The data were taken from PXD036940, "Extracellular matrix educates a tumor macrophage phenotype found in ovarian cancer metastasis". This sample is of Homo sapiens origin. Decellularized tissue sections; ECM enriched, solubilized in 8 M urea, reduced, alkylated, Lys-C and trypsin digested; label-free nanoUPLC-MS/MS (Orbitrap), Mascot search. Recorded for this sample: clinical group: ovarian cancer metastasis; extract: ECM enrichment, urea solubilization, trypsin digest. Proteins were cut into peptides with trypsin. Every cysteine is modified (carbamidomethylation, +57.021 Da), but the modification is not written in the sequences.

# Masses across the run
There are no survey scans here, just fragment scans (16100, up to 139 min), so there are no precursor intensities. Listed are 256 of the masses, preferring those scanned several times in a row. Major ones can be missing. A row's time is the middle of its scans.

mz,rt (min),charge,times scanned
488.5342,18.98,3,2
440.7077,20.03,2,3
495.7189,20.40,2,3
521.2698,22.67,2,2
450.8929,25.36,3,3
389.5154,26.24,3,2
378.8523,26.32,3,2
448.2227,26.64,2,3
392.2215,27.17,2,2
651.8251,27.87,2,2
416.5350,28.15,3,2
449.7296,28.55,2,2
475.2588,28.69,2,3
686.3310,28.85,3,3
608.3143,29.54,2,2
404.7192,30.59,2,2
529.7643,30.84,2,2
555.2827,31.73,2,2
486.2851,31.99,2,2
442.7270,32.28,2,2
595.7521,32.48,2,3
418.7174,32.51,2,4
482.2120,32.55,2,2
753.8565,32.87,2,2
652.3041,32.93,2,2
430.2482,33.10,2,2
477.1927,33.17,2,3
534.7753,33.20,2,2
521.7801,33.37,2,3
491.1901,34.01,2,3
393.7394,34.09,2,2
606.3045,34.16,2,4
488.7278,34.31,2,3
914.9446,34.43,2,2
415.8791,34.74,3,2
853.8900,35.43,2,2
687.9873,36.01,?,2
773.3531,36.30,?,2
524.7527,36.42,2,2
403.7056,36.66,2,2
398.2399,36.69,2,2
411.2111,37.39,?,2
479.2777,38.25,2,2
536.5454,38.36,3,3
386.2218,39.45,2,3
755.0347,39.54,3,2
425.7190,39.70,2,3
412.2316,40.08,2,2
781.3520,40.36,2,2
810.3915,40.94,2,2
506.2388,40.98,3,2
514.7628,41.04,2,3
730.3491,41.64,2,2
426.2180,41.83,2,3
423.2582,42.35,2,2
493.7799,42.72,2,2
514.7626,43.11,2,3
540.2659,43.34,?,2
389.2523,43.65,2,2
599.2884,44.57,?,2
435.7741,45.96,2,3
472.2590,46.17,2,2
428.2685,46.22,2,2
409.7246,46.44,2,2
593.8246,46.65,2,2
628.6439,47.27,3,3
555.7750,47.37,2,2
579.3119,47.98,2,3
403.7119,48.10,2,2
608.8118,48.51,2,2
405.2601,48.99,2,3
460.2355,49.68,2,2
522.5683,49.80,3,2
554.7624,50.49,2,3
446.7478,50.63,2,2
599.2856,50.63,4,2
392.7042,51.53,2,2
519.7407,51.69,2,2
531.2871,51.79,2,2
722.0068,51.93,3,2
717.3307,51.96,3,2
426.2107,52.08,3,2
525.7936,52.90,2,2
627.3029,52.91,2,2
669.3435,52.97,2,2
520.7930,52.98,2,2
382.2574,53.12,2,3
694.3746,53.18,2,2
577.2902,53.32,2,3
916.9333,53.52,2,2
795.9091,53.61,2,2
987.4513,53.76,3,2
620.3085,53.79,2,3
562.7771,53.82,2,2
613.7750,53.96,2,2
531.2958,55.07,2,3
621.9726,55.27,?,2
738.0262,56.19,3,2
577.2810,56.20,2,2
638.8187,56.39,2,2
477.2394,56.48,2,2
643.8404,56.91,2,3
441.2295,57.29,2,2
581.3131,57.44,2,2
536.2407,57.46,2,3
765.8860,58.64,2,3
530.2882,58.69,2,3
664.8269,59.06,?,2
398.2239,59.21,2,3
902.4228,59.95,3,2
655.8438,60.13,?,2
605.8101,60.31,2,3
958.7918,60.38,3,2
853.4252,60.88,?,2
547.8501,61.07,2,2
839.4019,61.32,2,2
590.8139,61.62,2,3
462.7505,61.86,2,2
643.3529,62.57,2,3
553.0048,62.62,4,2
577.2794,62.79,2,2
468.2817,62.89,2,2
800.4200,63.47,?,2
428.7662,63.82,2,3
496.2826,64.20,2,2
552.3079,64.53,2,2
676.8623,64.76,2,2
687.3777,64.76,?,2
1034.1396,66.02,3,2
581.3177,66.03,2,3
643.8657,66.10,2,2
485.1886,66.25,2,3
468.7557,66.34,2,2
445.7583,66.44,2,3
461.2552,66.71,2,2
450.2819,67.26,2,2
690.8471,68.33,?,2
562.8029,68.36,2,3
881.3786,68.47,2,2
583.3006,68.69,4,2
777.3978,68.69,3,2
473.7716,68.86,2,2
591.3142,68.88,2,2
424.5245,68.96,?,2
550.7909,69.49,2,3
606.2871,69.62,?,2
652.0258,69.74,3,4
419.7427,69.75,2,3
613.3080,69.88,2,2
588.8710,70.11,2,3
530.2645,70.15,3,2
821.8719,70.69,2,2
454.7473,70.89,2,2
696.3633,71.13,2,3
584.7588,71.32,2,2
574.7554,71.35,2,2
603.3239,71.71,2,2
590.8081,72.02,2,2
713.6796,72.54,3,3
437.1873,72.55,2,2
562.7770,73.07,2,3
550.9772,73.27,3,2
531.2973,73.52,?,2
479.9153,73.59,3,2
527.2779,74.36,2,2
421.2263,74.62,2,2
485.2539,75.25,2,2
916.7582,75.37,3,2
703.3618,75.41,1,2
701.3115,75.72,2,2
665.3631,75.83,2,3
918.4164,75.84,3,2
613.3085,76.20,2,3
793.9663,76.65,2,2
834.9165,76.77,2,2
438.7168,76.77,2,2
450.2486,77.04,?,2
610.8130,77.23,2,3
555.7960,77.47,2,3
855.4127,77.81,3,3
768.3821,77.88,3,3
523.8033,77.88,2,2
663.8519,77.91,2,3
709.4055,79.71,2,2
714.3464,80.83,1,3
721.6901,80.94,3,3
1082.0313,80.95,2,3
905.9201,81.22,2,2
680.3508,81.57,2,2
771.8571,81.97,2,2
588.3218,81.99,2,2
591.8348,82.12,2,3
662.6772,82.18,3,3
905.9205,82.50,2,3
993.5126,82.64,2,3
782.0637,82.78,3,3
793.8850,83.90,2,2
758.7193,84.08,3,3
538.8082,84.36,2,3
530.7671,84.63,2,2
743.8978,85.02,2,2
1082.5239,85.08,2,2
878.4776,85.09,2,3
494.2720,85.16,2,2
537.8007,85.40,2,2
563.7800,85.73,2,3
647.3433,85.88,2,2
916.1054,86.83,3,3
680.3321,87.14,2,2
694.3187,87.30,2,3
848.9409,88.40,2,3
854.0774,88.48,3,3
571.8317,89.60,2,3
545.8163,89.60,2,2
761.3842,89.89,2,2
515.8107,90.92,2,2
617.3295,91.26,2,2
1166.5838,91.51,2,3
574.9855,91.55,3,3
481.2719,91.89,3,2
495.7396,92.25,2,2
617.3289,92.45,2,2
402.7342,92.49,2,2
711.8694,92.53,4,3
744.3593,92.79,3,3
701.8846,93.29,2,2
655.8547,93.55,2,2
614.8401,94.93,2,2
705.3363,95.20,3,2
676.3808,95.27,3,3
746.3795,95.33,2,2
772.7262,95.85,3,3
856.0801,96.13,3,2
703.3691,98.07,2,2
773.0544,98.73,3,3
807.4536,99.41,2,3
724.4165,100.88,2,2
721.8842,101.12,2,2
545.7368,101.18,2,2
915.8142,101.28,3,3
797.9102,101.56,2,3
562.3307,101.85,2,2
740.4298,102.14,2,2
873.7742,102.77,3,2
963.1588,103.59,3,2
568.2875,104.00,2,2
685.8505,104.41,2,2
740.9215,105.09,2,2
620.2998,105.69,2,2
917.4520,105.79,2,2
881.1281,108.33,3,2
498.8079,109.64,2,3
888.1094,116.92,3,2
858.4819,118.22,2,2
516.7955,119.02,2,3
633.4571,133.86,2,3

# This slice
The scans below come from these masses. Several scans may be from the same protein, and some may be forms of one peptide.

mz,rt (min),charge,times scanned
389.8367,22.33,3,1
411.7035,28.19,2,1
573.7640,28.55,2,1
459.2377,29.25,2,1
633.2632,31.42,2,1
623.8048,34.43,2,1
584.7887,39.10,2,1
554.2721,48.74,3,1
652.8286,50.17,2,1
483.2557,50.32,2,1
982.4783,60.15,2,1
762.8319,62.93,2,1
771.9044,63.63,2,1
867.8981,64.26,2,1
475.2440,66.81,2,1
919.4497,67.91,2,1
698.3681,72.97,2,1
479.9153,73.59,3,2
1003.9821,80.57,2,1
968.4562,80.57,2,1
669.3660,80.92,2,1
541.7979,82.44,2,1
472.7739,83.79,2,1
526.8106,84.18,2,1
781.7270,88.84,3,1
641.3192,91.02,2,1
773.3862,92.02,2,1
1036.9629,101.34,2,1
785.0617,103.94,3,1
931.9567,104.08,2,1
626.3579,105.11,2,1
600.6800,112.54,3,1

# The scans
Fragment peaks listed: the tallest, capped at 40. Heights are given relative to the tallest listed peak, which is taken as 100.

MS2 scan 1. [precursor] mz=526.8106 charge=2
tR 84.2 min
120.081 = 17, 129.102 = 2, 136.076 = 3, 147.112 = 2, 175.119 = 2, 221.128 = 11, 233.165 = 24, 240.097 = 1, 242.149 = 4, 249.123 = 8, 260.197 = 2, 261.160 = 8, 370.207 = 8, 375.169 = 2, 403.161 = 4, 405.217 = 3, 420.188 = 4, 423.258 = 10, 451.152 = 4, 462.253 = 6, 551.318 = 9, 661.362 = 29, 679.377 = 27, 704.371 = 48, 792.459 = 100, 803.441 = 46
Leading candidate: FLIQQYLK - confident
Explained peaks:
m/z 147.112: y(1)
m/z 260.197: y(2)
m/z 423.258: y(3)
m/z 551.318: y(4)
m/z 679.377: y(5)
m/z 792.459: y(6)
m/z 261.160: b(2)
m/z 129.102: y(1)-H2O
m/z 233.165: a(2)
m/z 242.149: IQ internal
m/z 370.207: IQQ internal
m/z 420.188: QQY internal
m/z 120.081: imm(F)
m/z 136.076: imm(Y)

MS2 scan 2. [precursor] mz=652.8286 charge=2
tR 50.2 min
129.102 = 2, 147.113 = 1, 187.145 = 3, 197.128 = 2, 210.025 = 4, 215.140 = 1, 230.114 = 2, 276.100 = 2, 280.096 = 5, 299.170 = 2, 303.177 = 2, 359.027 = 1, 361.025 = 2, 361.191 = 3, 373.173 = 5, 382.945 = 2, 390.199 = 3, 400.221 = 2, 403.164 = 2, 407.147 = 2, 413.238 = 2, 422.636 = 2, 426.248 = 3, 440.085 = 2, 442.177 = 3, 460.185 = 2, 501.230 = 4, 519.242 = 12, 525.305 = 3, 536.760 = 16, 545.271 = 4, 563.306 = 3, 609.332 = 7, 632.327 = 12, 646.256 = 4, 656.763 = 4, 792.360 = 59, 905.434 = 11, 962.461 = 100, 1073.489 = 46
Leading candidate: LTQGICLEQN(+0.98)K - probable; or LTQGICLEQ(+0.98)NK - unlikely
The site of the modification is ambiguous.
Explained peaks for the leading candidate:
m/z 147.113: y(1)
m/z 390.199: y(3)
m/z 519.242: y(4)
m/z 632.327: y(5)
m/z 792.360: y(6)
m/z 905.434: y(7)
m/z 962.461: y(8)
m/z 215.140: b(2)
m/z 400.221: b(4)
m/z 129.102: y(1)-H2O
m/z 373.173: y(3)-NH3
m/z 501.230: y(4)-H2O
m/z 1073.489: y(9)-NH3
m/z 536.760: y(9)-H2O^2+
m/z 197.128: b(2)-H2O
m/z 187.145: a(2)
m/z 230.114: TQ internal
m/z 299.170: QGI internal
m/z 403.164: CLE internal

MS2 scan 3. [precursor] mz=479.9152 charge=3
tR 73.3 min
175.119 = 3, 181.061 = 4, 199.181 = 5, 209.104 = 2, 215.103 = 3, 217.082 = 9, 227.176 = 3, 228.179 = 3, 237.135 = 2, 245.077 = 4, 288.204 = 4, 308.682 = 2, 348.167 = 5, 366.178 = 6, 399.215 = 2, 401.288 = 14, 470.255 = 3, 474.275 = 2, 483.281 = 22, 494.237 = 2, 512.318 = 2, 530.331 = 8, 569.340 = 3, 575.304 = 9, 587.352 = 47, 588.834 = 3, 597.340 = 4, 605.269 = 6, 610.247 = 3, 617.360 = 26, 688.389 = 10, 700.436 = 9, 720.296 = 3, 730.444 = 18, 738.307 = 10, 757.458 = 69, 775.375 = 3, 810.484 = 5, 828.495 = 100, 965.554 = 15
Leading candidate: DEEVHAGLGELLR - confident
Explained peaks:
m/z 175.119: y(1)
m/z 288.204: y(2)
m/z 401.288: y(3)
m/z 530.331: y(4)
m/z 587.352: y(5)
m/z 700.436: y(6)
m/z 757.458: y(7)
m/z 828.495: y(8)
m/z 965.554: y(9)
m/z 483.281: y(9)^2+
m/z 597.340: y(11)^2+
m/z 245.077: b(2)
m/z 610.247: b(5)
m/z 738.307: b(7)
m/z 512.318: y(4)-H2O
m/z 569.340: y(5)-H2O
m/z 810.484: y(8)-H2O
m/z 474.275: y(9)-H2O^2+
m/z 720.296: b(7)-H2O
m/z 217.082: a(2)
m/z 199.181: LL-CO internal
m/z 209.104: HA internal
m/z 227.176: LL internal
m/z 237.135: VH internal
m/z 348.167: EVH-H2O internal
m/z 366.178: EVH internal

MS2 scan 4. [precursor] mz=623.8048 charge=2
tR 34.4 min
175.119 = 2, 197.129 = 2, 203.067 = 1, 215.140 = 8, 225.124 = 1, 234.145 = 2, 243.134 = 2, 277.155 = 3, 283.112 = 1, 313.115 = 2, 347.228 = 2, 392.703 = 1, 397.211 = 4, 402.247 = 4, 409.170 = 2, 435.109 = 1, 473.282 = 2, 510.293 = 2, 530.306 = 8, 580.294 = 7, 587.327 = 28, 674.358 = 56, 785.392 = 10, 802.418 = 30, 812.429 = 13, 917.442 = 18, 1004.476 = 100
Leading candidate: EISDQSGGAGGLR - confident
Explained peaks:
m/z 175.119: y(1)
m/z 402.247: y(4)
m/z 473.282: y(5)
m/z 530.306: y(6)
m/z 587.327: y(7)
m/z 674.358: y(8)
m/z 802.418: y(9)
m/z 917.442: y(10)
m/z 1004.476: y(11)
m/z 243.134: b(2)
m/z 785.392: y(9)-NH3
m/z 392.703: y(9)-H2O^2+
m/z 225.124: b(2)-H2O
m/z 215.140: a(2)
m/z 203.067: SD internal

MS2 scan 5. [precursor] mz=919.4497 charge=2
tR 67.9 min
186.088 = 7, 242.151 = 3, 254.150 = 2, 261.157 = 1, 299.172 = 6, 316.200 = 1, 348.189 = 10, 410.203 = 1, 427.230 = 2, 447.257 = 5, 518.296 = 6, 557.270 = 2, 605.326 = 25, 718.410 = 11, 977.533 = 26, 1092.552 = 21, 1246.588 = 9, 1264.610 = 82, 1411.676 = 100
Leading candidate: ANIQFGDN(+0.98)GTTISAVSNK - confident
Explained peaks:
m/z 261.157: y(2)
m/z 348.189: y(3)
m/z 447.257: y(4)
m/z 518.296: y(5)
m/z 605.326: y(6)
m/z 718.410: y(7)
m/z 977.533: y(10)
m/z 1092.552: y(11)
m/z 1264.610: y(13)
m/z 1411.676: y(14)
m/z 186.088: b(2)
m/z 299.172: b(3)
m/z 427.230: b(4)
m/z 1246.588: y(13)-H2O
m/z 410.203: b(4)-NH3
m/z 557.270: b(5)-NH3
m/z 242.151: IQ internal

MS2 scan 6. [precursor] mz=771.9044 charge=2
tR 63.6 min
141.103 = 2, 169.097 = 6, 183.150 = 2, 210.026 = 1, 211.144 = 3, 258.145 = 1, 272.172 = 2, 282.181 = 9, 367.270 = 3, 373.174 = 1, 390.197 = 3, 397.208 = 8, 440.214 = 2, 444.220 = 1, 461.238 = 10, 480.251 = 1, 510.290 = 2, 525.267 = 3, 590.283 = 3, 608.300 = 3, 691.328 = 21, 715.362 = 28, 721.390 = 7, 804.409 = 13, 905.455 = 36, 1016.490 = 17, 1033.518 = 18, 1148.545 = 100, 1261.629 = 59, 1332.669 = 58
Leading candidate: IPAIN(+0.98)QTITEANEK - confident
Explained peaks:
m/z 390.197: y(3)
m/z 461.238: y(4)
m/z 590.283: y(5)
m/z 691.328: y(6)
m/z 804.409: y(7)
m/z 905.455: y(8)
m/z 1033.518: y(9)
m/z 1148.545: y(10)
m/z 1261.629: y(11)
m/z 1332.669: y(12)
m/z 715.362: y(13)^2+
m/z 211.144: b(2)
m/z 282.181: b(3)
m/z 510.290: b(5)
m/z 258.145: y(2)-H2O
m/z 373.174: y(3)-NH3
m/z 444.220: y(8)-H2O^2+
m/z 1016.490: y(9)-NH3
m/z 721.390: b(7)-H2O
m/z 183.150: a(2)
m/z 141.103: PA-CO internal
m/z 169.097: PA internal
m/z 397.208: PAIN(+0.98) internal
m/z 525.267: PAIN(+0.98)Q internal

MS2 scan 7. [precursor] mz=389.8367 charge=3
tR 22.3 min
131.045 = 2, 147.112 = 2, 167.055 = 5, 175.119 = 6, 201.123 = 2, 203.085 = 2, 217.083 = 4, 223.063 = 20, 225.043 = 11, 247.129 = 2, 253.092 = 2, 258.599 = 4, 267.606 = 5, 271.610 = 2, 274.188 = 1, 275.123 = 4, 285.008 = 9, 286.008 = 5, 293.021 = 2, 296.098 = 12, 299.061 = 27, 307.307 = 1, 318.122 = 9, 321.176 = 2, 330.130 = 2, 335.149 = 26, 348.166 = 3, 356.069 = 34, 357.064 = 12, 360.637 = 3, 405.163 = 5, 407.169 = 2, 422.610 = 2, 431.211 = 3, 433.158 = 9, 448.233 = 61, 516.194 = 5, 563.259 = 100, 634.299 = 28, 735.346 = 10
Leading candidate: (+43.01)-DHHTADLCR - probable
Explained peaks:
m/z 175.119: y(1)
m/z 335.149: y(2)
m/z 448.233: y(3)
m/z 563.259: y(4)
m/z 634.299: y(5)
m/z 735.346: y(6)
m/z 296.098: b(2)
m/z 433.158: b(3)
m/z 217.083: b(3)^2+
m/z 267.606: b(4)^2+
m/z 360.637: b(6)^2+
m/z 318.122: y(2)-NH3
m/z 431.211: y(3)-NH3
m/z 516.194: b(4)-H2O
m/z 258.599: b(4)-H2O^2+
m/z 131.045: a(1)
m/z 405.163: a(3)
m/z 247.129: HH-CO internal
m/z 275.123: HH internal

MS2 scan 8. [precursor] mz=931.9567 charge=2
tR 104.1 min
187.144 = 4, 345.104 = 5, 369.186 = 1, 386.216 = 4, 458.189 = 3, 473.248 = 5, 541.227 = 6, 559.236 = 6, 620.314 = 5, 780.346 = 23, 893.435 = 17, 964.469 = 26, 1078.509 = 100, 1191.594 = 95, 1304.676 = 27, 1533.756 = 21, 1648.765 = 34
Leading candidate: TLDGGDIINALCFSPNR - confident
Explained peaks:
m/z 386.216: y(3)
m/z 473.248: y(4)
m/z 620.314: y(5)
m/z 780.346: y(6)
m/z 893.435: y(7)
m/z 964.469: y(8)
m/z 1078.509: y(9)
m/z 1191.594: y(10)
m/z 1304.676: y(11)
m/z 1533.756: y(14)
m/z 1648.765: y(15)
m/z 559.236: b(6)
m/z 369.186: y(3)-NH3
m/z 541.227: b(6)-H2O
m/z 187.144: a(2)
m/z 345.104: DGGD internal

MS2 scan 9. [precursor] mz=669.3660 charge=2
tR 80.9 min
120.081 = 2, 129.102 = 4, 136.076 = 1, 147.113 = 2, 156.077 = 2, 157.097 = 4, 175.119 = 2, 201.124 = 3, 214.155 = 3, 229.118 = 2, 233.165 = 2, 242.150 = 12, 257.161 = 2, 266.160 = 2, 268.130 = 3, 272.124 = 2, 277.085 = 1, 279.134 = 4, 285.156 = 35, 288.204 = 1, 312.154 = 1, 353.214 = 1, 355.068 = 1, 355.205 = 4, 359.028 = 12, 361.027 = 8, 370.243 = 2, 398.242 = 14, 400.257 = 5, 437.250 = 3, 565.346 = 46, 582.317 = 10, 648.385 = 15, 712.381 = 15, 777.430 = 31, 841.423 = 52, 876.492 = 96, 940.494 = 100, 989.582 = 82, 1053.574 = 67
Leading candidate: (+43.01)-LQIVEM(+15.99)PLAHK - probable
Explained peaks:
m/z 147.113: y(1)
m/z 355.205: y(3)
m/z 565.346: y(5)
m/z 712.381: y(6)
m/z 841.423: y(7)
m/z 940.494: y(8)
m/z 1053.574: y(9)
m/z 157.097: b(1)
m/z 285.156: b(2)
m/z 398.242: b(3)
m/z 266.160: y(2)-H2O
m/z 648.385: y(6)-CH4SO
m/z 777.430: y(7)-CH4SO
m/z 876.492: y(8)-CH4SO
m/z 989.582: y(9)-CH4SO
m/z 582.317: y(10)-H2O^2+
m/z 268.130: b(2)-NH3
m/z 129.102: a(1)
m/z 257.161: a(2)
m/z 370.243: a(3)
m/z 201.124: VE-CO internal
m/z 214.155: QI-CO internal
m/z 229.118: VE internal
m/z 242.150: QI internal
m/z 277.085: EM(+15.99) internal

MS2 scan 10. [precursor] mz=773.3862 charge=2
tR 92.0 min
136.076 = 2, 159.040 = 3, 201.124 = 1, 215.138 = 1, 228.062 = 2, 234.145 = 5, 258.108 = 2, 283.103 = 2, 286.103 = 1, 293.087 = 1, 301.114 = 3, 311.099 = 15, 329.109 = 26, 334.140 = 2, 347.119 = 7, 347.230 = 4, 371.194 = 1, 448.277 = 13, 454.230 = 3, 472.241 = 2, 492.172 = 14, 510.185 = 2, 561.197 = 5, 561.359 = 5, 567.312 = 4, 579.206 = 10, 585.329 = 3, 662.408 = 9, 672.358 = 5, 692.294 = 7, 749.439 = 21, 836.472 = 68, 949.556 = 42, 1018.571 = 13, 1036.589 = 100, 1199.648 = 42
Leading candidate: (+43.01)-DSTYSLSSTLTLSK - probable
Explained peaks:
m/z 234.145: y(2)
m/z 347.230: y(3)
m/z 448.277: y(4)
m/z 561.359: y(5)
m/z 662.408: y(6)
m/z 749.439: y(7)
m/z 836.472: y(8)
m/z 949.556: y(9)
m/z 1036.589: y(10)
m/z 1199.648: y(11)
m/z 159.040: b(1)
m/z 347.119: b(3)
m/z 510.185: b(4)
m/z 1018.571: y(10)-H2O
m/z 228.062: b(2)-H2O
m/z 329.109: b(3)-H2O
m/z 492.172: b(4)-H2O
m/z 579.206: b(5)-H2O
m/z 692.294: b(6)-H2O
m/z 201.124: SL internal
m/z 215.138: TL internal
m/z 136.076: imm(Y)

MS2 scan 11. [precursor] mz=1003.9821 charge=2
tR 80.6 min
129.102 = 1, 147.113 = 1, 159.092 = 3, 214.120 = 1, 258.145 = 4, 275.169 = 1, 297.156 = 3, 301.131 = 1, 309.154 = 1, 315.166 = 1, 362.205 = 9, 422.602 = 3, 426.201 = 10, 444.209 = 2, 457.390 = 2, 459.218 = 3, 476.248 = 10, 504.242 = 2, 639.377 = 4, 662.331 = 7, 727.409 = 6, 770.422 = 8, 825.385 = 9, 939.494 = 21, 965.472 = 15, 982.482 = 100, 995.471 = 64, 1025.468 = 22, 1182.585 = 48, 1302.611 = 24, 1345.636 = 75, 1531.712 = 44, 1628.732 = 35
Leading candidate: (+43.01)-AVTELGRPDAEYWNSQK - probable
Explained peaks:
m/z 147.113: y(1)
m/z 275.169: y(2)
m/z 362.205: y(3)
m/z 476.248: y(4)
m/z 662.331: y(5)
m/z 825.385: y(6)
m/z 1025.468: y(8)
m/z 214.120: b(2)
m/z 315.166: b(3)
m/z 444.209: b(4)
m/z 770.422: b(7)
m/z 982.482: b(9)
m/z 1182.585: b(11)
m/z 1345.636: b(12)
m/z 1531.712: b(13)
m/z 129.102: y(1)-H2O
m/z 258.145: y(2)-NH3
m/z 459.218: y(4)-NH3
m/z 504.242: y(8)-H2O^2+
m/z 297.156: b(3)-H2O
m/z 426.201: b(4)-H2O
m/z 965.472: b(9)-NH3
m/z 1628.732: b(14)-NH3
m/z 995.471: p-NH3^2+
m/z 301.131: WN internal
m/z 159.092: imm(W)

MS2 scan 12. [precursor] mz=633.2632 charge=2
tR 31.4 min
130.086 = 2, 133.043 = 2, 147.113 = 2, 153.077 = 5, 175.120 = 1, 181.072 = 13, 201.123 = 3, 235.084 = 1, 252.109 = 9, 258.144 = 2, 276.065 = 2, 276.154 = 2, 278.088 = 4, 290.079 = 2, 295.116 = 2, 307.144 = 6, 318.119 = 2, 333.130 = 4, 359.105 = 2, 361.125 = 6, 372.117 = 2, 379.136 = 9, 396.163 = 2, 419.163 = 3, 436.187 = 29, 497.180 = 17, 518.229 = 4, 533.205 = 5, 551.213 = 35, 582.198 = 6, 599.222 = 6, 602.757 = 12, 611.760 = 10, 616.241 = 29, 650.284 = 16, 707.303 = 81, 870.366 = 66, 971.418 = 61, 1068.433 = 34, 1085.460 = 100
Leading candidate: (+43.01)-HNTYGVDCEK - probable
Explained peaks:
m/z 147.113: y(1)
m/z 276.154: y(2)
m/z 436.187: y(3)
m/z 551.213: y(4)
m/z 650.284: y(5)
m/z 707.303: y(6)
m/z 870.366: y(7)
m/z 971.418: y(8)
m/z 1085.460: y(9)
m/z 181.072: b(1)
m/z 295.116: b(2)
m/z 396.163: b(3)
m/z 616.241: b(5)
m/z 130.086: y(1)-NH3
m/z 258.144: y(2)-H2O
m/z 419.163: y(3)-NH3
m/z 533.205: y(4)-H2O
m/z 1068.433: y(9)-NH3
m/z 278.088: b(2)-NH3
m/z 379.136: b(3)-NH3
m/z 599.222: b(5)-NH3
m/z 153.077: a(1)
m/z 276.065: DC internal
m/z 290.079: CE internal
m/z 133.043: imm(C(cam))

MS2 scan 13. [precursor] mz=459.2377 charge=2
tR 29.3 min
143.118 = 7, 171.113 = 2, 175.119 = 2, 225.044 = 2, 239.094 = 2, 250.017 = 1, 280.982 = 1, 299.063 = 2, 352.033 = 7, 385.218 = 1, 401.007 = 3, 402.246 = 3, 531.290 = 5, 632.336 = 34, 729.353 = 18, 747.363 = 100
Leading candidate: AVDTENIR - confident
Explained peaks:
m/z 175.119: y(1)
m/z 402.246: y(3)
m/z 531.290: y(4)
m/z 632.336: y(5)
m/z 747.363: y(6)
m/z 171.113: b(2)
m/z 385.218: y(3)-NH3
m/z 729.353: y(6)-H2O
m/z 143.118: a(2)

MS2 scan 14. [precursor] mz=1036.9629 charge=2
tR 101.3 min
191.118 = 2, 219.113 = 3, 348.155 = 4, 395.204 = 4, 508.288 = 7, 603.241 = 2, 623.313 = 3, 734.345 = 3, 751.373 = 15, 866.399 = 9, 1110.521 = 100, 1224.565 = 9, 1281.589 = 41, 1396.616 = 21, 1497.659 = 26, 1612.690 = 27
Leading candidate: AFELDTDGNPFDQDIYGR - confident
Explained peaks:
m/z 395.204: y(3)
m/z 508.288: y(4)
m/z 623.313: y(5)
m/z 751.373: y(6)
m/z 866.399: y(7)
m/z 1110.521: y(9)
m/z 1224.565: y(10)
m/z 1281.589: y(11)
m/z 1396.616: y(12)
m/z 1497.659: y(13)
m/z 1612.690: y(14)
m/z 219.113: b(2)
m/z 348.155: b(3)
m/z 734.345: y(6)-NH3
m/z 191.118: a(2)
m/z 603.241: PFDQD internal

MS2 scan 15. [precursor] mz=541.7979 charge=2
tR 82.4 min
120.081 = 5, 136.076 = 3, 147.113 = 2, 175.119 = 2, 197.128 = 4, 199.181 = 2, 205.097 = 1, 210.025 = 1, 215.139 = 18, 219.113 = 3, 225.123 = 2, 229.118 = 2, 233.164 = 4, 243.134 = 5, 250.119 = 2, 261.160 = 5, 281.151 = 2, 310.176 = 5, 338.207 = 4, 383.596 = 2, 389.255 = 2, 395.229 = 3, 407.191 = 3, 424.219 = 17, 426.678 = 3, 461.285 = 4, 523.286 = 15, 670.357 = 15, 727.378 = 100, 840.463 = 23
Leading candidate: ELLGFVNYK - confident
Explained peaks:
m/z 147.113: y(1)
m/z 310.176: y(2)
m/z 424.219: y(3)
m/z 523.286: y(4)
m/z 670.357: y(5)
m/z 727.378: y(6)
m/z 840.463: y(7)
m/z 243.134: b(2)
m/z 407.191: y(3)-NH3
m/z 225.123: b(2)-H2O
m/z 338.207: b(3)-H2O
m/z 395.229: b(4)-H2O
m/z 215.139: a(2)
m/z 205.097: GF internal
m/z 120.081: imm(F)
m/z 136.076: imm(Y)

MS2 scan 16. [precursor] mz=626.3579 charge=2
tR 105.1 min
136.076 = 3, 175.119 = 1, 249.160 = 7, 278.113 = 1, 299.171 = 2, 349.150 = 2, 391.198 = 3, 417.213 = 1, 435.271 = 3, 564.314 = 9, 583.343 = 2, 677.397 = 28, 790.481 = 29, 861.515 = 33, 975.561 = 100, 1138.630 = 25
Leading candidate: IYNALIEFIR - confident
Explained peaks:
m/z 175.119: y(1)
m/z 435.271: y(3)
m/z 564.314: y(4)
m/z 677.397: y(5)
m/z 790.481: y(6)
m/z 861.515: y(7)
m/z 975.561: y(8)
m/z 1138.630: y(9)
m/z 391.198: b(3)
m/z 249.160: a(2)
m/z 278.113: YN internal
m/z 299.171: NAL internal
m/z 349.150: YNA internal
m/z 136.076: imm(Y)

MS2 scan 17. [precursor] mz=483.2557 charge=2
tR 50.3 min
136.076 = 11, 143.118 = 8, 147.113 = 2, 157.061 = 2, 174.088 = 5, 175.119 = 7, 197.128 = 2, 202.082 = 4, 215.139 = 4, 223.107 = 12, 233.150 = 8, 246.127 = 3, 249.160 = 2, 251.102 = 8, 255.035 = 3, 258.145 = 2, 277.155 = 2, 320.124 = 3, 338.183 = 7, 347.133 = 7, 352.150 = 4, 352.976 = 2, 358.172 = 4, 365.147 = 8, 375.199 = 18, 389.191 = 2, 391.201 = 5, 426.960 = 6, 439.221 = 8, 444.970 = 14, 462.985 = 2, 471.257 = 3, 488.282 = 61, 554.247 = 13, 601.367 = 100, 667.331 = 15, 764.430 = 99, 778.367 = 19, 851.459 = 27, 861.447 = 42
Leading candidate: NSYLLAER - confident
Explained peaks:
m/z 175.119: y(1)
m/z 375.199: y(3)
m/z 488.282: y(4)
m/z 601.367: y(5)
m/z 764.430: y(6)
m/z 851.459: y(7)
m/z 202.082: b(2)
m/z 365.147: b(3)
m/z 358.172: y(3)-NH3
m/z 471.257: y(4)-NH3
m/z 347.133: b(3)-H2O
m/z 174.088: a(2)
m/z 223.107: SY-CO internal
m/z 249.160: YL-CO internal
m/z 251.102: SY internal
m/z 277.155: YL internal
m/z 136.076: imm(Y)

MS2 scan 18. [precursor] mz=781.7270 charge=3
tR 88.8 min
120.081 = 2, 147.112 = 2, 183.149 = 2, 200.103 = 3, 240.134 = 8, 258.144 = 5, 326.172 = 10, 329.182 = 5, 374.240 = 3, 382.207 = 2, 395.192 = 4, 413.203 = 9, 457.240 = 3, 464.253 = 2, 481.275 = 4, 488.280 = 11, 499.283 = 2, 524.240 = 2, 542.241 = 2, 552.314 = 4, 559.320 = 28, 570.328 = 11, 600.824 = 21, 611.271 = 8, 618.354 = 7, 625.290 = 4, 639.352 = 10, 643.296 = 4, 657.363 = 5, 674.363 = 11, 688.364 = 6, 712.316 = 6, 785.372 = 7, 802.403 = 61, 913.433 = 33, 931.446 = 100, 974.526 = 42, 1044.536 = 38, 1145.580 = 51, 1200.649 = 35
Leading candidate: ASVAQLSPLDSETLENEANNIK - confident
Explained peaks:
m/z 147.112: y(1)
m/z 374.240: y(3)
m/z 488.280: y(4)
m/z 559.320: y(5)
m/z 688.364: y(6)
m/z 802.403: y(7)
m/z 931.446: y(8)
m/z 1044.536: y(9)
m/z 1145.580: y(10)
m/z 258.144: b(3)
m/z 329.182: b(4)
m/z 457.240: b(5)
m/z 570.328: b(6)
m/z 657.363: b(7)
m/z 785.372: y(7)-NH3
m/z 913.433: y(8)-H2O
m/z 240.134: b(3)-H2O
m/z 552.314: b(6)-H2O
m/z 639.352: b(7)-H2O
m/z 200.103: AQ internal
m/z 326.172: PLD internal
m/z 413.203: SPLD internal
m/z 643.296: PLDSET internal

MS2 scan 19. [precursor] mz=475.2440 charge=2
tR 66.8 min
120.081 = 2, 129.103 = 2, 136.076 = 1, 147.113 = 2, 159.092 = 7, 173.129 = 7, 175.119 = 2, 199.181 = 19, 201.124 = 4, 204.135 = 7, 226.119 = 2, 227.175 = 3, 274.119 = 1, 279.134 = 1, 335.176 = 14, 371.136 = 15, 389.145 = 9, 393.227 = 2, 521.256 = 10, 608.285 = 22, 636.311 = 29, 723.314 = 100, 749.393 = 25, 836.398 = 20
Leading candidate: LIDSWMGK - confident
Explained peaks:
m/z 147.113: y(1)
m/z 204.135: y(2)
m/z 335.176: y(3)
m/z 521.256: y(4)
m/z 608.285: y(5)
m/z 723.314: y(6)
m/z 836.398: y(7)
m/z 227.175: b(2)
m/z 129.103: y(1)-H2O
m/z 199.181: a(2)
m/z 274.119: SW internal
m/z 371.136: DSW-H2O internal
m/z 389.145: DSW internal
m/z 159.092: imm(W)

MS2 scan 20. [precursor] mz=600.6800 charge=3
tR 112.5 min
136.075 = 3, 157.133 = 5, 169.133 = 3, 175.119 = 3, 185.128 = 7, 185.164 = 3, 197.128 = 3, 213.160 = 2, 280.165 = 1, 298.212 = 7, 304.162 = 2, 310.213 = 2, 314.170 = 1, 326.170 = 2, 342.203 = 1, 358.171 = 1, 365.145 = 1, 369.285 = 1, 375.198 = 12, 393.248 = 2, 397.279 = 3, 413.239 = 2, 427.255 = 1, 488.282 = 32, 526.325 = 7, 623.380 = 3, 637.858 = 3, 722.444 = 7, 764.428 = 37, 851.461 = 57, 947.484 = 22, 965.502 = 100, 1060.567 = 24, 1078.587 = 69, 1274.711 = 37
Against scan 17, the neutral mass is about 834.52 Da heavier. Recurring here: scan 17's y(1), y(3), y(4), y(6) and y(7).
Leading candidate: ALLVEPVINSYLLAER - confident
Explained peaks:
m/z 175.119: y(1)
m/z 304.162: y(2)
m/z 375.198: y(3)
m/z 488.282: y(4)
m/z 764.428: y(6)
m/z 851.461: y(7)
m/z 965.502: y(8)
m/z 1078.587: y(9)
m/z 1274.711: y(11)
m/z 637.858: y(11)^2+
m/z 185.128: b(2)
m/z 298.212: b(3)
m/z 397.279: b(4)
m/z 526.325: b(5)
m/z 623.380: b(6)
m/z 722.444: b(7)
m/z 358.171: y(3)-NH3
m/z 947.484: y(8)-H2O
m/z 157.133: a(2)
m/z 369.285: a(4)
m/z 169.133: PV-CO internal
m/z 185.164: LV-CO internal
m/z 197.128: PV internal
m/z 213.160: LV internal
m/z 310.213: PVI internal
m/z 314.170: LAE internal
m/z 326.170: VEP internal
m/z 342.203: LVE internal
m/z 365.145: NSY internal
m/z 427.255: LLAE internal
m/z 136.075: imm(Y)

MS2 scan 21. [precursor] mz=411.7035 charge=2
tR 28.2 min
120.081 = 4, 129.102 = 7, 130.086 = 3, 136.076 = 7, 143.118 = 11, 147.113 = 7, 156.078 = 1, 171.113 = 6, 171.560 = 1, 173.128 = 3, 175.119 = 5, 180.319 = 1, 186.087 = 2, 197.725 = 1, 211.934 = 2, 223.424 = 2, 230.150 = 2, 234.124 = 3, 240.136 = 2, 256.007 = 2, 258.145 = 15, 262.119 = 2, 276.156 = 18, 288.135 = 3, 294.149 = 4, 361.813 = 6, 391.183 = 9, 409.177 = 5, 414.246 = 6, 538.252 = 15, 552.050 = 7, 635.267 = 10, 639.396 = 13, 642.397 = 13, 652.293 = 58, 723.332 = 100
Leading candidate: VANFDEK - confident
Explained peaks:
m/z 147.113: y(1)
m/z 276.156: y(2)
m/z 391.183: y(3)
m/z 538.252: y(4)
m/z 652.293: y(5)
m/z 723.332: y(6)
m/z 171.113: b(2)
m/z 129.102: y(1)-H2O
m/z 130.086: y(1)-NH3
m/z 258.145: y(2)-H2O
m/z 635.267: y(5)-NH3
m/z 143.118: a(2)
m/z 186.087: AN internal
m/z 234.124: NF-CO internal
m/z 262.119: NF internal
m/z 120.081: imm(F)

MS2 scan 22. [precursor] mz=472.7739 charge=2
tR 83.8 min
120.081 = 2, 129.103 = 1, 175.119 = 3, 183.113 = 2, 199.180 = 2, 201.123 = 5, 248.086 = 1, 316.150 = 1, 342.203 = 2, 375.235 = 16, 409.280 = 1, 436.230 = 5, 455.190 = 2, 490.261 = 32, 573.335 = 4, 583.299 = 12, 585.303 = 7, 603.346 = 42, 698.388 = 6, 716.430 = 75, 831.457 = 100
Leading candidate: IDLDLLSR - probable
Explained peaks:
m/z 175.119: y(1)
m/z 375.235: y(3)
m/z 603.346: y(5)
m/z 716.430: y(6)
m/z 831.457: y(7)
m/z 342.203: b(3)
m/z 201.123: a(2)

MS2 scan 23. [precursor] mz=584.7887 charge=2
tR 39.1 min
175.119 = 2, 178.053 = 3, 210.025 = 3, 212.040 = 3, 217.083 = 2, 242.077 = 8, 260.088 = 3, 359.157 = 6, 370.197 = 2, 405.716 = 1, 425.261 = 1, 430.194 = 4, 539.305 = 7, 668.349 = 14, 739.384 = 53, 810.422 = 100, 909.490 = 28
Leading candidate: (+43.01)-SEVAAENHLR - probable
Explained peaks:
m/z 175.119: y(1)
m/z 425.261: y(3)
m/z 539.305: y(4)
m/z 668.349: y(5)
m/z 739.384: y(6)
m/z 370.197: y(6)^2+
m/z 810.422: y(7)
m/z 405.716: y(7)^2+
m/z 909.490: y(8)
m/z 260.088: b(2)
m/z 359.157: b(3)
m/z 430.194: b(4)
m/z 242.077: b(2)-H2O

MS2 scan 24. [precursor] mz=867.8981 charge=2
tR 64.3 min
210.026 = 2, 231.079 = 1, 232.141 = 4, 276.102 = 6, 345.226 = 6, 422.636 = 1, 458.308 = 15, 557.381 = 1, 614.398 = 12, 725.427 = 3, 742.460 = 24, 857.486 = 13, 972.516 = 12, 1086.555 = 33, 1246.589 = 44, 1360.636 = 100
Leading candidate: SGMVNCNDDQGVLLGR - confident
Explained peaks:
m/z 232.141: y(2)
m/z 345.226: y(3)
m/z 458.308: y(4)
m/z 557.381: y(5)
m/z 614.398: y(6)
m/z 742.460: y(7)
m/z 857.486: y(8)
m/z 972.516: y(9)
m/z 1086.555: y(10)
m/z 1246.589: y(11)
m/z 1360.636: y(12)
m/z 276.102: b(3)
m/z 725.427: y(7)-NH3

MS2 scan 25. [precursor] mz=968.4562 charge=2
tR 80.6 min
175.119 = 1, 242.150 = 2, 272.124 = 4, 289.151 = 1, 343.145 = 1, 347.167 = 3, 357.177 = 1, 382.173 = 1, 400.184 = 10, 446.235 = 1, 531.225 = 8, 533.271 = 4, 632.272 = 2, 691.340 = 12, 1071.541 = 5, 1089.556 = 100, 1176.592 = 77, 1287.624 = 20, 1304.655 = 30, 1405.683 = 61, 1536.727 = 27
Leading candidate: (+43.01)-DIQMTQSPSTLSASVGDR - likely
Explained peaks:
m/z 175.119: y(1)
m/z 347.167: y(3)
m/z 446.235: y(4)
m/z 533.271: y(5)
m/z 691.340: y(7)
m/z 1089.556: y(11)
m/z 1176.592: y(12)
m/z 1304.655: y(13)
m/z 1405.683: y(14)
m/z 1536.727: y(15)
m/z 272.124: b(2)
m/z 400.184: b(3)
m/z 531.225: b(4)
m/z 632.272: b(5)
m/z 1071.541: y(11)-H2O
m/z 1287.624: y(13)-NH3
m/z 382.173: b(3)-H2O
m/z 242.150: IQ internal

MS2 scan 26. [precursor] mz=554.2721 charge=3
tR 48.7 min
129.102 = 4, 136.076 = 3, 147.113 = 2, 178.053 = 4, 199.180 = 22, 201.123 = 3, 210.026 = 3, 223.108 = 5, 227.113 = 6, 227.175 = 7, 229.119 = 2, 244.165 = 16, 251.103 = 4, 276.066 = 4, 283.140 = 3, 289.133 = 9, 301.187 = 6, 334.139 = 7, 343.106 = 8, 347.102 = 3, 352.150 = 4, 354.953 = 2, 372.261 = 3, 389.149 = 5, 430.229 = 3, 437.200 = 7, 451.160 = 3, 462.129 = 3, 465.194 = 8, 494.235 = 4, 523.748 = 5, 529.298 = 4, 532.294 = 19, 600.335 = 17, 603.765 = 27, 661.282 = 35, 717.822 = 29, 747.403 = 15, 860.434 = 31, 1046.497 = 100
Leading candidate: ILLDCGEDNVCKPK - confident
Explained peaks:
m/z 147.113: y(1)
m/z 244.165: y(2)
m/z 372.261: y(3)
m/z 532.294: y(4)
m/z 860.434: y(7)
m/z 1046.497: y(9)
m/z 523.748: y(9)^2+
m/z 603.765: y(10)^2+
m/z 661.282: y(11)^2+
m/z 717.822: y(12)^2+
m/z 227.175: b(2)
m/z 129.102: y(1)-H2O
m/z 199.180: a(2)
m/z 201.123: LD-CO internal
m/z 229.119: LD internal
m/z 276.066: DC internal
m/z 289.133: CK internal
m/z 347.102: CGE internal
m/z 389.149: LDC internal
m/z 462.129: DCGE internal

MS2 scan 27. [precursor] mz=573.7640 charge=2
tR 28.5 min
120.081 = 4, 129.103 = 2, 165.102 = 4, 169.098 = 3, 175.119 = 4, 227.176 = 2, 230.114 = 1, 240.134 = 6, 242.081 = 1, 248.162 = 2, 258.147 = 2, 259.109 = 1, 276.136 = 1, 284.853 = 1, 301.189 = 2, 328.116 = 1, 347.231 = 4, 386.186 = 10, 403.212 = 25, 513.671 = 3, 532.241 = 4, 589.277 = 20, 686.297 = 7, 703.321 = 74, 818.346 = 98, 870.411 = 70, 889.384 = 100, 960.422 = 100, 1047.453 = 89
Leading candidate: VSAADNGEPMR - confident
Explained peaks:
m/z 175.119: y(1)
m/z 403.212: y(3)
m/z 589.277: y(5)
m/z 703.321: y(6)
m/z 818.346: y(7)
m/z 889.384: y(8)
m/z 960.422: y(9)
m/z 1047.453: y(10)
m/z 258.147: b(3)
m/z 386.186: y(3)-NH3
m/z 686.297: y(6)-NH3
m/z 169.098: b(2)-H2O
m/z 240.134: b(3)-H2O
m/z 230.114: SAA internal

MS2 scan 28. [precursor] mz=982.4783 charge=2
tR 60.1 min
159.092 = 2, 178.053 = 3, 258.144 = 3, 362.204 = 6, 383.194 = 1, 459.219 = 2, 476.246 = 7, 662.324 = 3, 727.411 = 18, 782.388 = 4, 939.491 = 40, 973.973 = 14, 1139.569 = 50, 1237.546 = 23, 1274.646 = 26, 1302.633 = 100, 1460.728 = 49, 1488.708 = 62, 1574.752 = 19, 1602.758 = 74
Relative to scan 11, this peptide measures about 43.01 Da lighter. Recurring here: scan 11's y(3), y(4) and y(5). Moved by the same mass: scan 11's b(7) to 727.411, b(9) to 939.491, b(11) to 1139.569, b(12) to 1302.633, b(13) to 1488.708.
Leading candidate: AVTELGRPDAEYWNSQK - probable
Explained peaks:
m/z 362.204: y(3)
m/z 476.246: y(4)
m/z 662.324: y(5)
m/z 1237.546: y(10)
m/z 782.388: y(13)^2+
m/z 727.411: b(7)
m/z 939.491: b(9)
m/z 1139.569: b(11)
m/z 1302.633: b(12)
m/z 1488.708: b(13)
m/z 1602.758: b(14)
m/z 258.144: y(2)-NH3
m/z 459.219: y(4)-NH3
m/z 383.194: b(4)-H2O
m/z 1274.646: a(12)
m/z 1574.752: a(14)
m/z 973.973: p-NH3^2+
m/z 159.092: imm(W)

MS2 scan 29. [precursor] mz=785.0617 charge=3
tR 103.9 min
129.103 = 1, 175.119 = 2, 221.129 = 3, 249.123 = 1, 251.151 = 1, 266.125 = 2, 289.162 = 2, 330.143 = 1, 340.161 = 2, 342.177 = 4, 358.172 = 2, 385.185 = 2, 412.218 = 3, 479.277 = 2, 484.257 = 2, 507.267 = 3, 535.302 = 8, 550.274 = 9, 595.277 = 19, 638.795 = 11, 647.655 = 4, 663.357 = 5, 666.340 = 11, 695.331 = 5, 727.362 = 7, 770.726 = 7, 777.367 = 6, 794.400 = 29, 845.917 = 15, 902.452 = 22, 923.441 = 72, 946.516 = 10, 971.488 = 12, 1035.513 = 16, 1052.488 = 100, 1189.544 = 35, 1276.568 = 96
Leading candidate: (+43.01)-LQGAHLTSILSHEEQMFVNR - probable
Explained peaks:
m/z 175.119: y(1)
m/z 289.162: y(2)
m/z 535.302: y(4)
m/z 666.340: y(5)
m/z 794.400: y(6)
m/z 923.441: y(7)
m/z 1052.488: y(8)
m/z 1189.544: y(9)
m/z 595.277: y(9)^2+
m/z 1276.568: y(10)
m/z 638.795: y(10)^2+
m/z 695.331: y(11)^2+
m/z 845.917: y(14)^2+
m/z 902.452: y(15)^2+
m/z 342.177: b(3)
m/z 550.274: b(5)
m/z 663.357: b(6)
m/z 777.367: y(6)-NH3
m/z 946.516: b(9)-H2O
m/z 129.103: a(1)
m/z 251.151: HL internal
m/z 266.125: GAH internal

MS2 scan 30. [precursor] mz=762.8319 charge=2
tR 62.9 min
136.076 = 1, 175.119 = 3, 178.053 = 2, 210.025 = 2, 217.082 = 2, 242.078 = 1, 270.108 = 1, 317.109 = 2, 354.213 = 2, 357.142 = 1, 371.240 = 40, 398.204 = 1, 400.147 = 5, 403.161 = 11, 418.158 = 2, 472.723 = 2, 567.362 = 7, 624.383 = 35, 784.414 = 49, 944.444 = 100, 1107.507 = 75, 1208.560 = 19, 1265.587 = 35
Leading candidate: (+43.01)-SEGTYCCGPVPVR - probable
Explained peaks:
m/z 175.119: y(1)
m/z 371.240: y(3)
m/z 567.362: y(5)
m/z 624.383: y(6)
m/z 784.414: y(7)
m/z 944.444: y(8)
m/z 472.723: y(8)^2+
m/z 1107.507: y(9)
m/z 1208.560: y(10)
m/z 1265.587: y(11)
m/z 317.109: b(3)
m/z 418.158: b(4)
m/z 354.213: y(3)-NH3
m/z 242.078: b(2)-H2O
m/z 400.147: b(4)-H2O
m/z 136.076: imm(Y)

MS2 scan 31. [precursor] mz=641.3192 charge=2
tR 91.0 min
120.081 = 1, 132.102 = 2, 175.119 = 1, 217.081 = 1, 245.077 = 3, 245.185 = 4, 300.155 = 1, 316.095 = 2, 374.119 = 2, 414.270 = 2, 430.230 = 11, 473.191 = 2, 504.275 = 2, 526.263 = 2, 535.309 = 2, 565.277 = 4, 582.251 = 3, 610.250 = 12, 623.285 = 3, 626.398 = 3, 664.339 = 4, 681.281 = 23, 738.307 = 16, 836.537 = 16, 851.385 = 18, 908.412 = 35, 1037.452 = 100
Relative to scan 3, this peptide measures about 156.10 Da lighter. The peaks in common include scan 3's b(2), b(5) and b(7). Moved by the same mass: scan 3's y(2) to 132.102 (y(1) here), y(3) to 245.185 (y(2) here).
Leading candidate: DEEVHAGLGELL - confident
Explained peaks:
m/z 132.102: y(1)
m/z 245.185: y(2)
m/z 245.077: b(2)
m/z 374.119: b(3)
m/z 473.191: b(4)
m/z 610.250: b(5)
m/z 681.281: b(6)
m/z 738.307: b(7)
m/z 851.385: b(8)
m/z 908.412: b(9)
m/z 1037.452: b(10)
m/z 217.081: a(2)
m/z 582.251: a(5)
m/z 300.155: LGE internal

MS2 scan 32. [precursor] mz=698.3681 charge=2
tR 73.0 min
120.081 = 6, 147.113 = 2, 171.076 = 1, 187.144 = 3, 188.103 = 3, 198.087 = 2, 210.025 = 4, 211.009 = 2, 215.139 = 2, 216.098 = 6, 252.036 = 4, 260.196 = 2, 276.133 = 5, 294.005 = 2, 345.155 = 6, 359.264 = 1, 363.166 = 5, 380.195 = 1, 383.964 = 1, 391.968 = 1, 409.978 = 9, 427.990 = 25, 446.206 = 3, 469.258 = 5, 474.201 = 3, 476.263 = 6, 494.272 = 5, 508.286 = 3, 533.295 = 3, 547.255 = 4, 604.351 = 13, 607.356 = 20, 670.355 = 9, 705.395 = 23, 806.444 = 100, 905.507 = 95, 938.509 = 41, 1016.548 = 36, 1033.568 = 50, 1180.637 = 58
Leading candidate: NTFQVTTGGMVLK - confident
Explained peaks:
m/z 147.113: y(1)
m/z 260.196: y(2)
m/z 359.264: y(3)
m/z 604.351: y(6)
m/z 705.395: y(7)
m/z 806.444: y(8)
m/z 905.507: y(9)
m/z 1033.568: y(10)
m/z 1180.637: y(11)
m/z 216.098: b(2)
m/z 363.166: b(3)
m/z 1016.548: y(10)-NH3
m/z 508.286: y(10)-H2O^2+
m/z 198.087: b(2)-H2O
m/z 345.155: b(3)-H2O
m/z 474.201: b(4)-NH3
m/z 188.103: a(2)
m/z 276.133: FQ internal
m/z 120.081: imm(F)

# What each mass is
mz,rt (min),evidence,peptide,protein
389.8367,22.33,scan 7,(+43.01)-DHHTADLCR,TGM2
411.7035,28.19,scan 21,VANFDEK,GDI2
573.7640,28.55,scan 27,VSAADNGEPMR,CILP
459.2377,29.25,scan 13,AVDTENIR,GNAS (or a close relative)
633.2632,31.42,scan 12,(+43.01)-HNTYGVDCEK,LAMC1
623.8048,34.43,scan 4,EISDQSGGAGGLR,TMED10
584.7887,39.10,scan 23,(+43.01)-SEVAAENHLR,PDIA5
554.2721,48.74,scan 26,ILLDCGEDNVCKPK,ITGAV
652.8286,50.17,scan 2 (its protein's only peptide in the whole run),LTQGICLEQN(+0.98)K (site uncertain),CD34 (rests on one peptide)
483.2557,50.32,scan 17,NSYLLAER,TGM2
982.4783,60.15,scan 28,AVTELGRPDAEYWNSQK,HLA-DRB1 (or a close relative)
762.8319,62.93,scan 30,(+43.01)-SEGTYCCGPVPVR,TGM2
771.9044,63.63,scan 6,IPAIN(+0.98)QTITEANEK,LAMC1
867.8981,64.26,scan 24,SGMVNCNDDQGVLLGR,TGM2
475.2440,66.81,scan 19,LIDSWMGK,RECQL
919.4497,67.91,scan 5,ANIQFGDN(+0.98)GTTISAVSNK,SCARB2
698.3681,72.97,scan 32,NTFQVTTGGMVLK,C1QB
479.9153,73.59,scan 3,DEEVHAGLGELLR,SERPINH1
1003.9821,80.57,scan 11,(+43.01)-AVTELGRPDAEYWNSQK,HLA-DRB1 (or a close relative)
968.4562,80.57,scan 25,(+43.01)-DIQMTQSPSTLSASVGDR (uncertain),"Immunoglobulin kappa light chain (P0DOX7) (or a close relative), if the peptide is right"
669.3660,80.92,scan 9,(+43.01)-LQIVEM(+15.99)PLAHK,SERPINH1
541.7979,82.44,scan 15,ELLGFVNYK,MX2
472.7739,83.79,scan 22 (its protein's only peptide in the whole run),IDLDLLSR,AFF2 (rests on one peptide)
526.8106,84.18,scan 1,FLIQQYLK,RECQL
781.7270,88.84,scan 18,ASVAQLSPLDSETLENEANNIK,LAMC1
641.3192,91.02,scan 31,DEEVHAGLGELL,SERPINH1
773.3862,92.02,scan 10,(+43.01)-DSTYSLSSTLTLSK,Immunoglobulin kappa light chain (P0DOX7) (or a close relative)
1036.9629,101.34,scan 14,AFELDTDGNPFDQDIYGR,SERPINH1
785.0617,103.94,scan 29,(+43.01)-LQGAHLTSILSHEEQMFVNR,VCAN
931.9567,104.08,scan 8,TLDGGDIINALCFSPNR,RACK1
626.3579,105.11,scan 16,IYNALIEFIR,TARS1
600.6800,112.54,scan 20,ALLVEPVINSYLLAER,TGM2

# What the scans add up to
- Scans 1 and 19: 2 peptides of ATP-dependent DNA helicase Q1 (RECQL, P46063). These scans cover residues 515-522 and 549-556 of its 649 residues.
- Scans 3, 9, 14 and 31: 4 peptides of Serpin H1 (SERPINH1, P50454). These scans cover residues 104-116, 253-263 and 356-373 of its 418 residues.
- Scans 6, 12 and 18: 3 peptides of Laminin subunit gamma-1 (LAMC1, P11047). These scans cover residues 309-318, 1269-1290 and 1391-1404 of its 1609 residues.
- Scans 7, 17, 20, 24 and 30: 5 peptides of Protein-glutamine gamma-glutamyltransferase 2 (TGM2, P21980). These scans cover residues 20-28, 225-240, 365-377 and 565-580 of its 687 residues.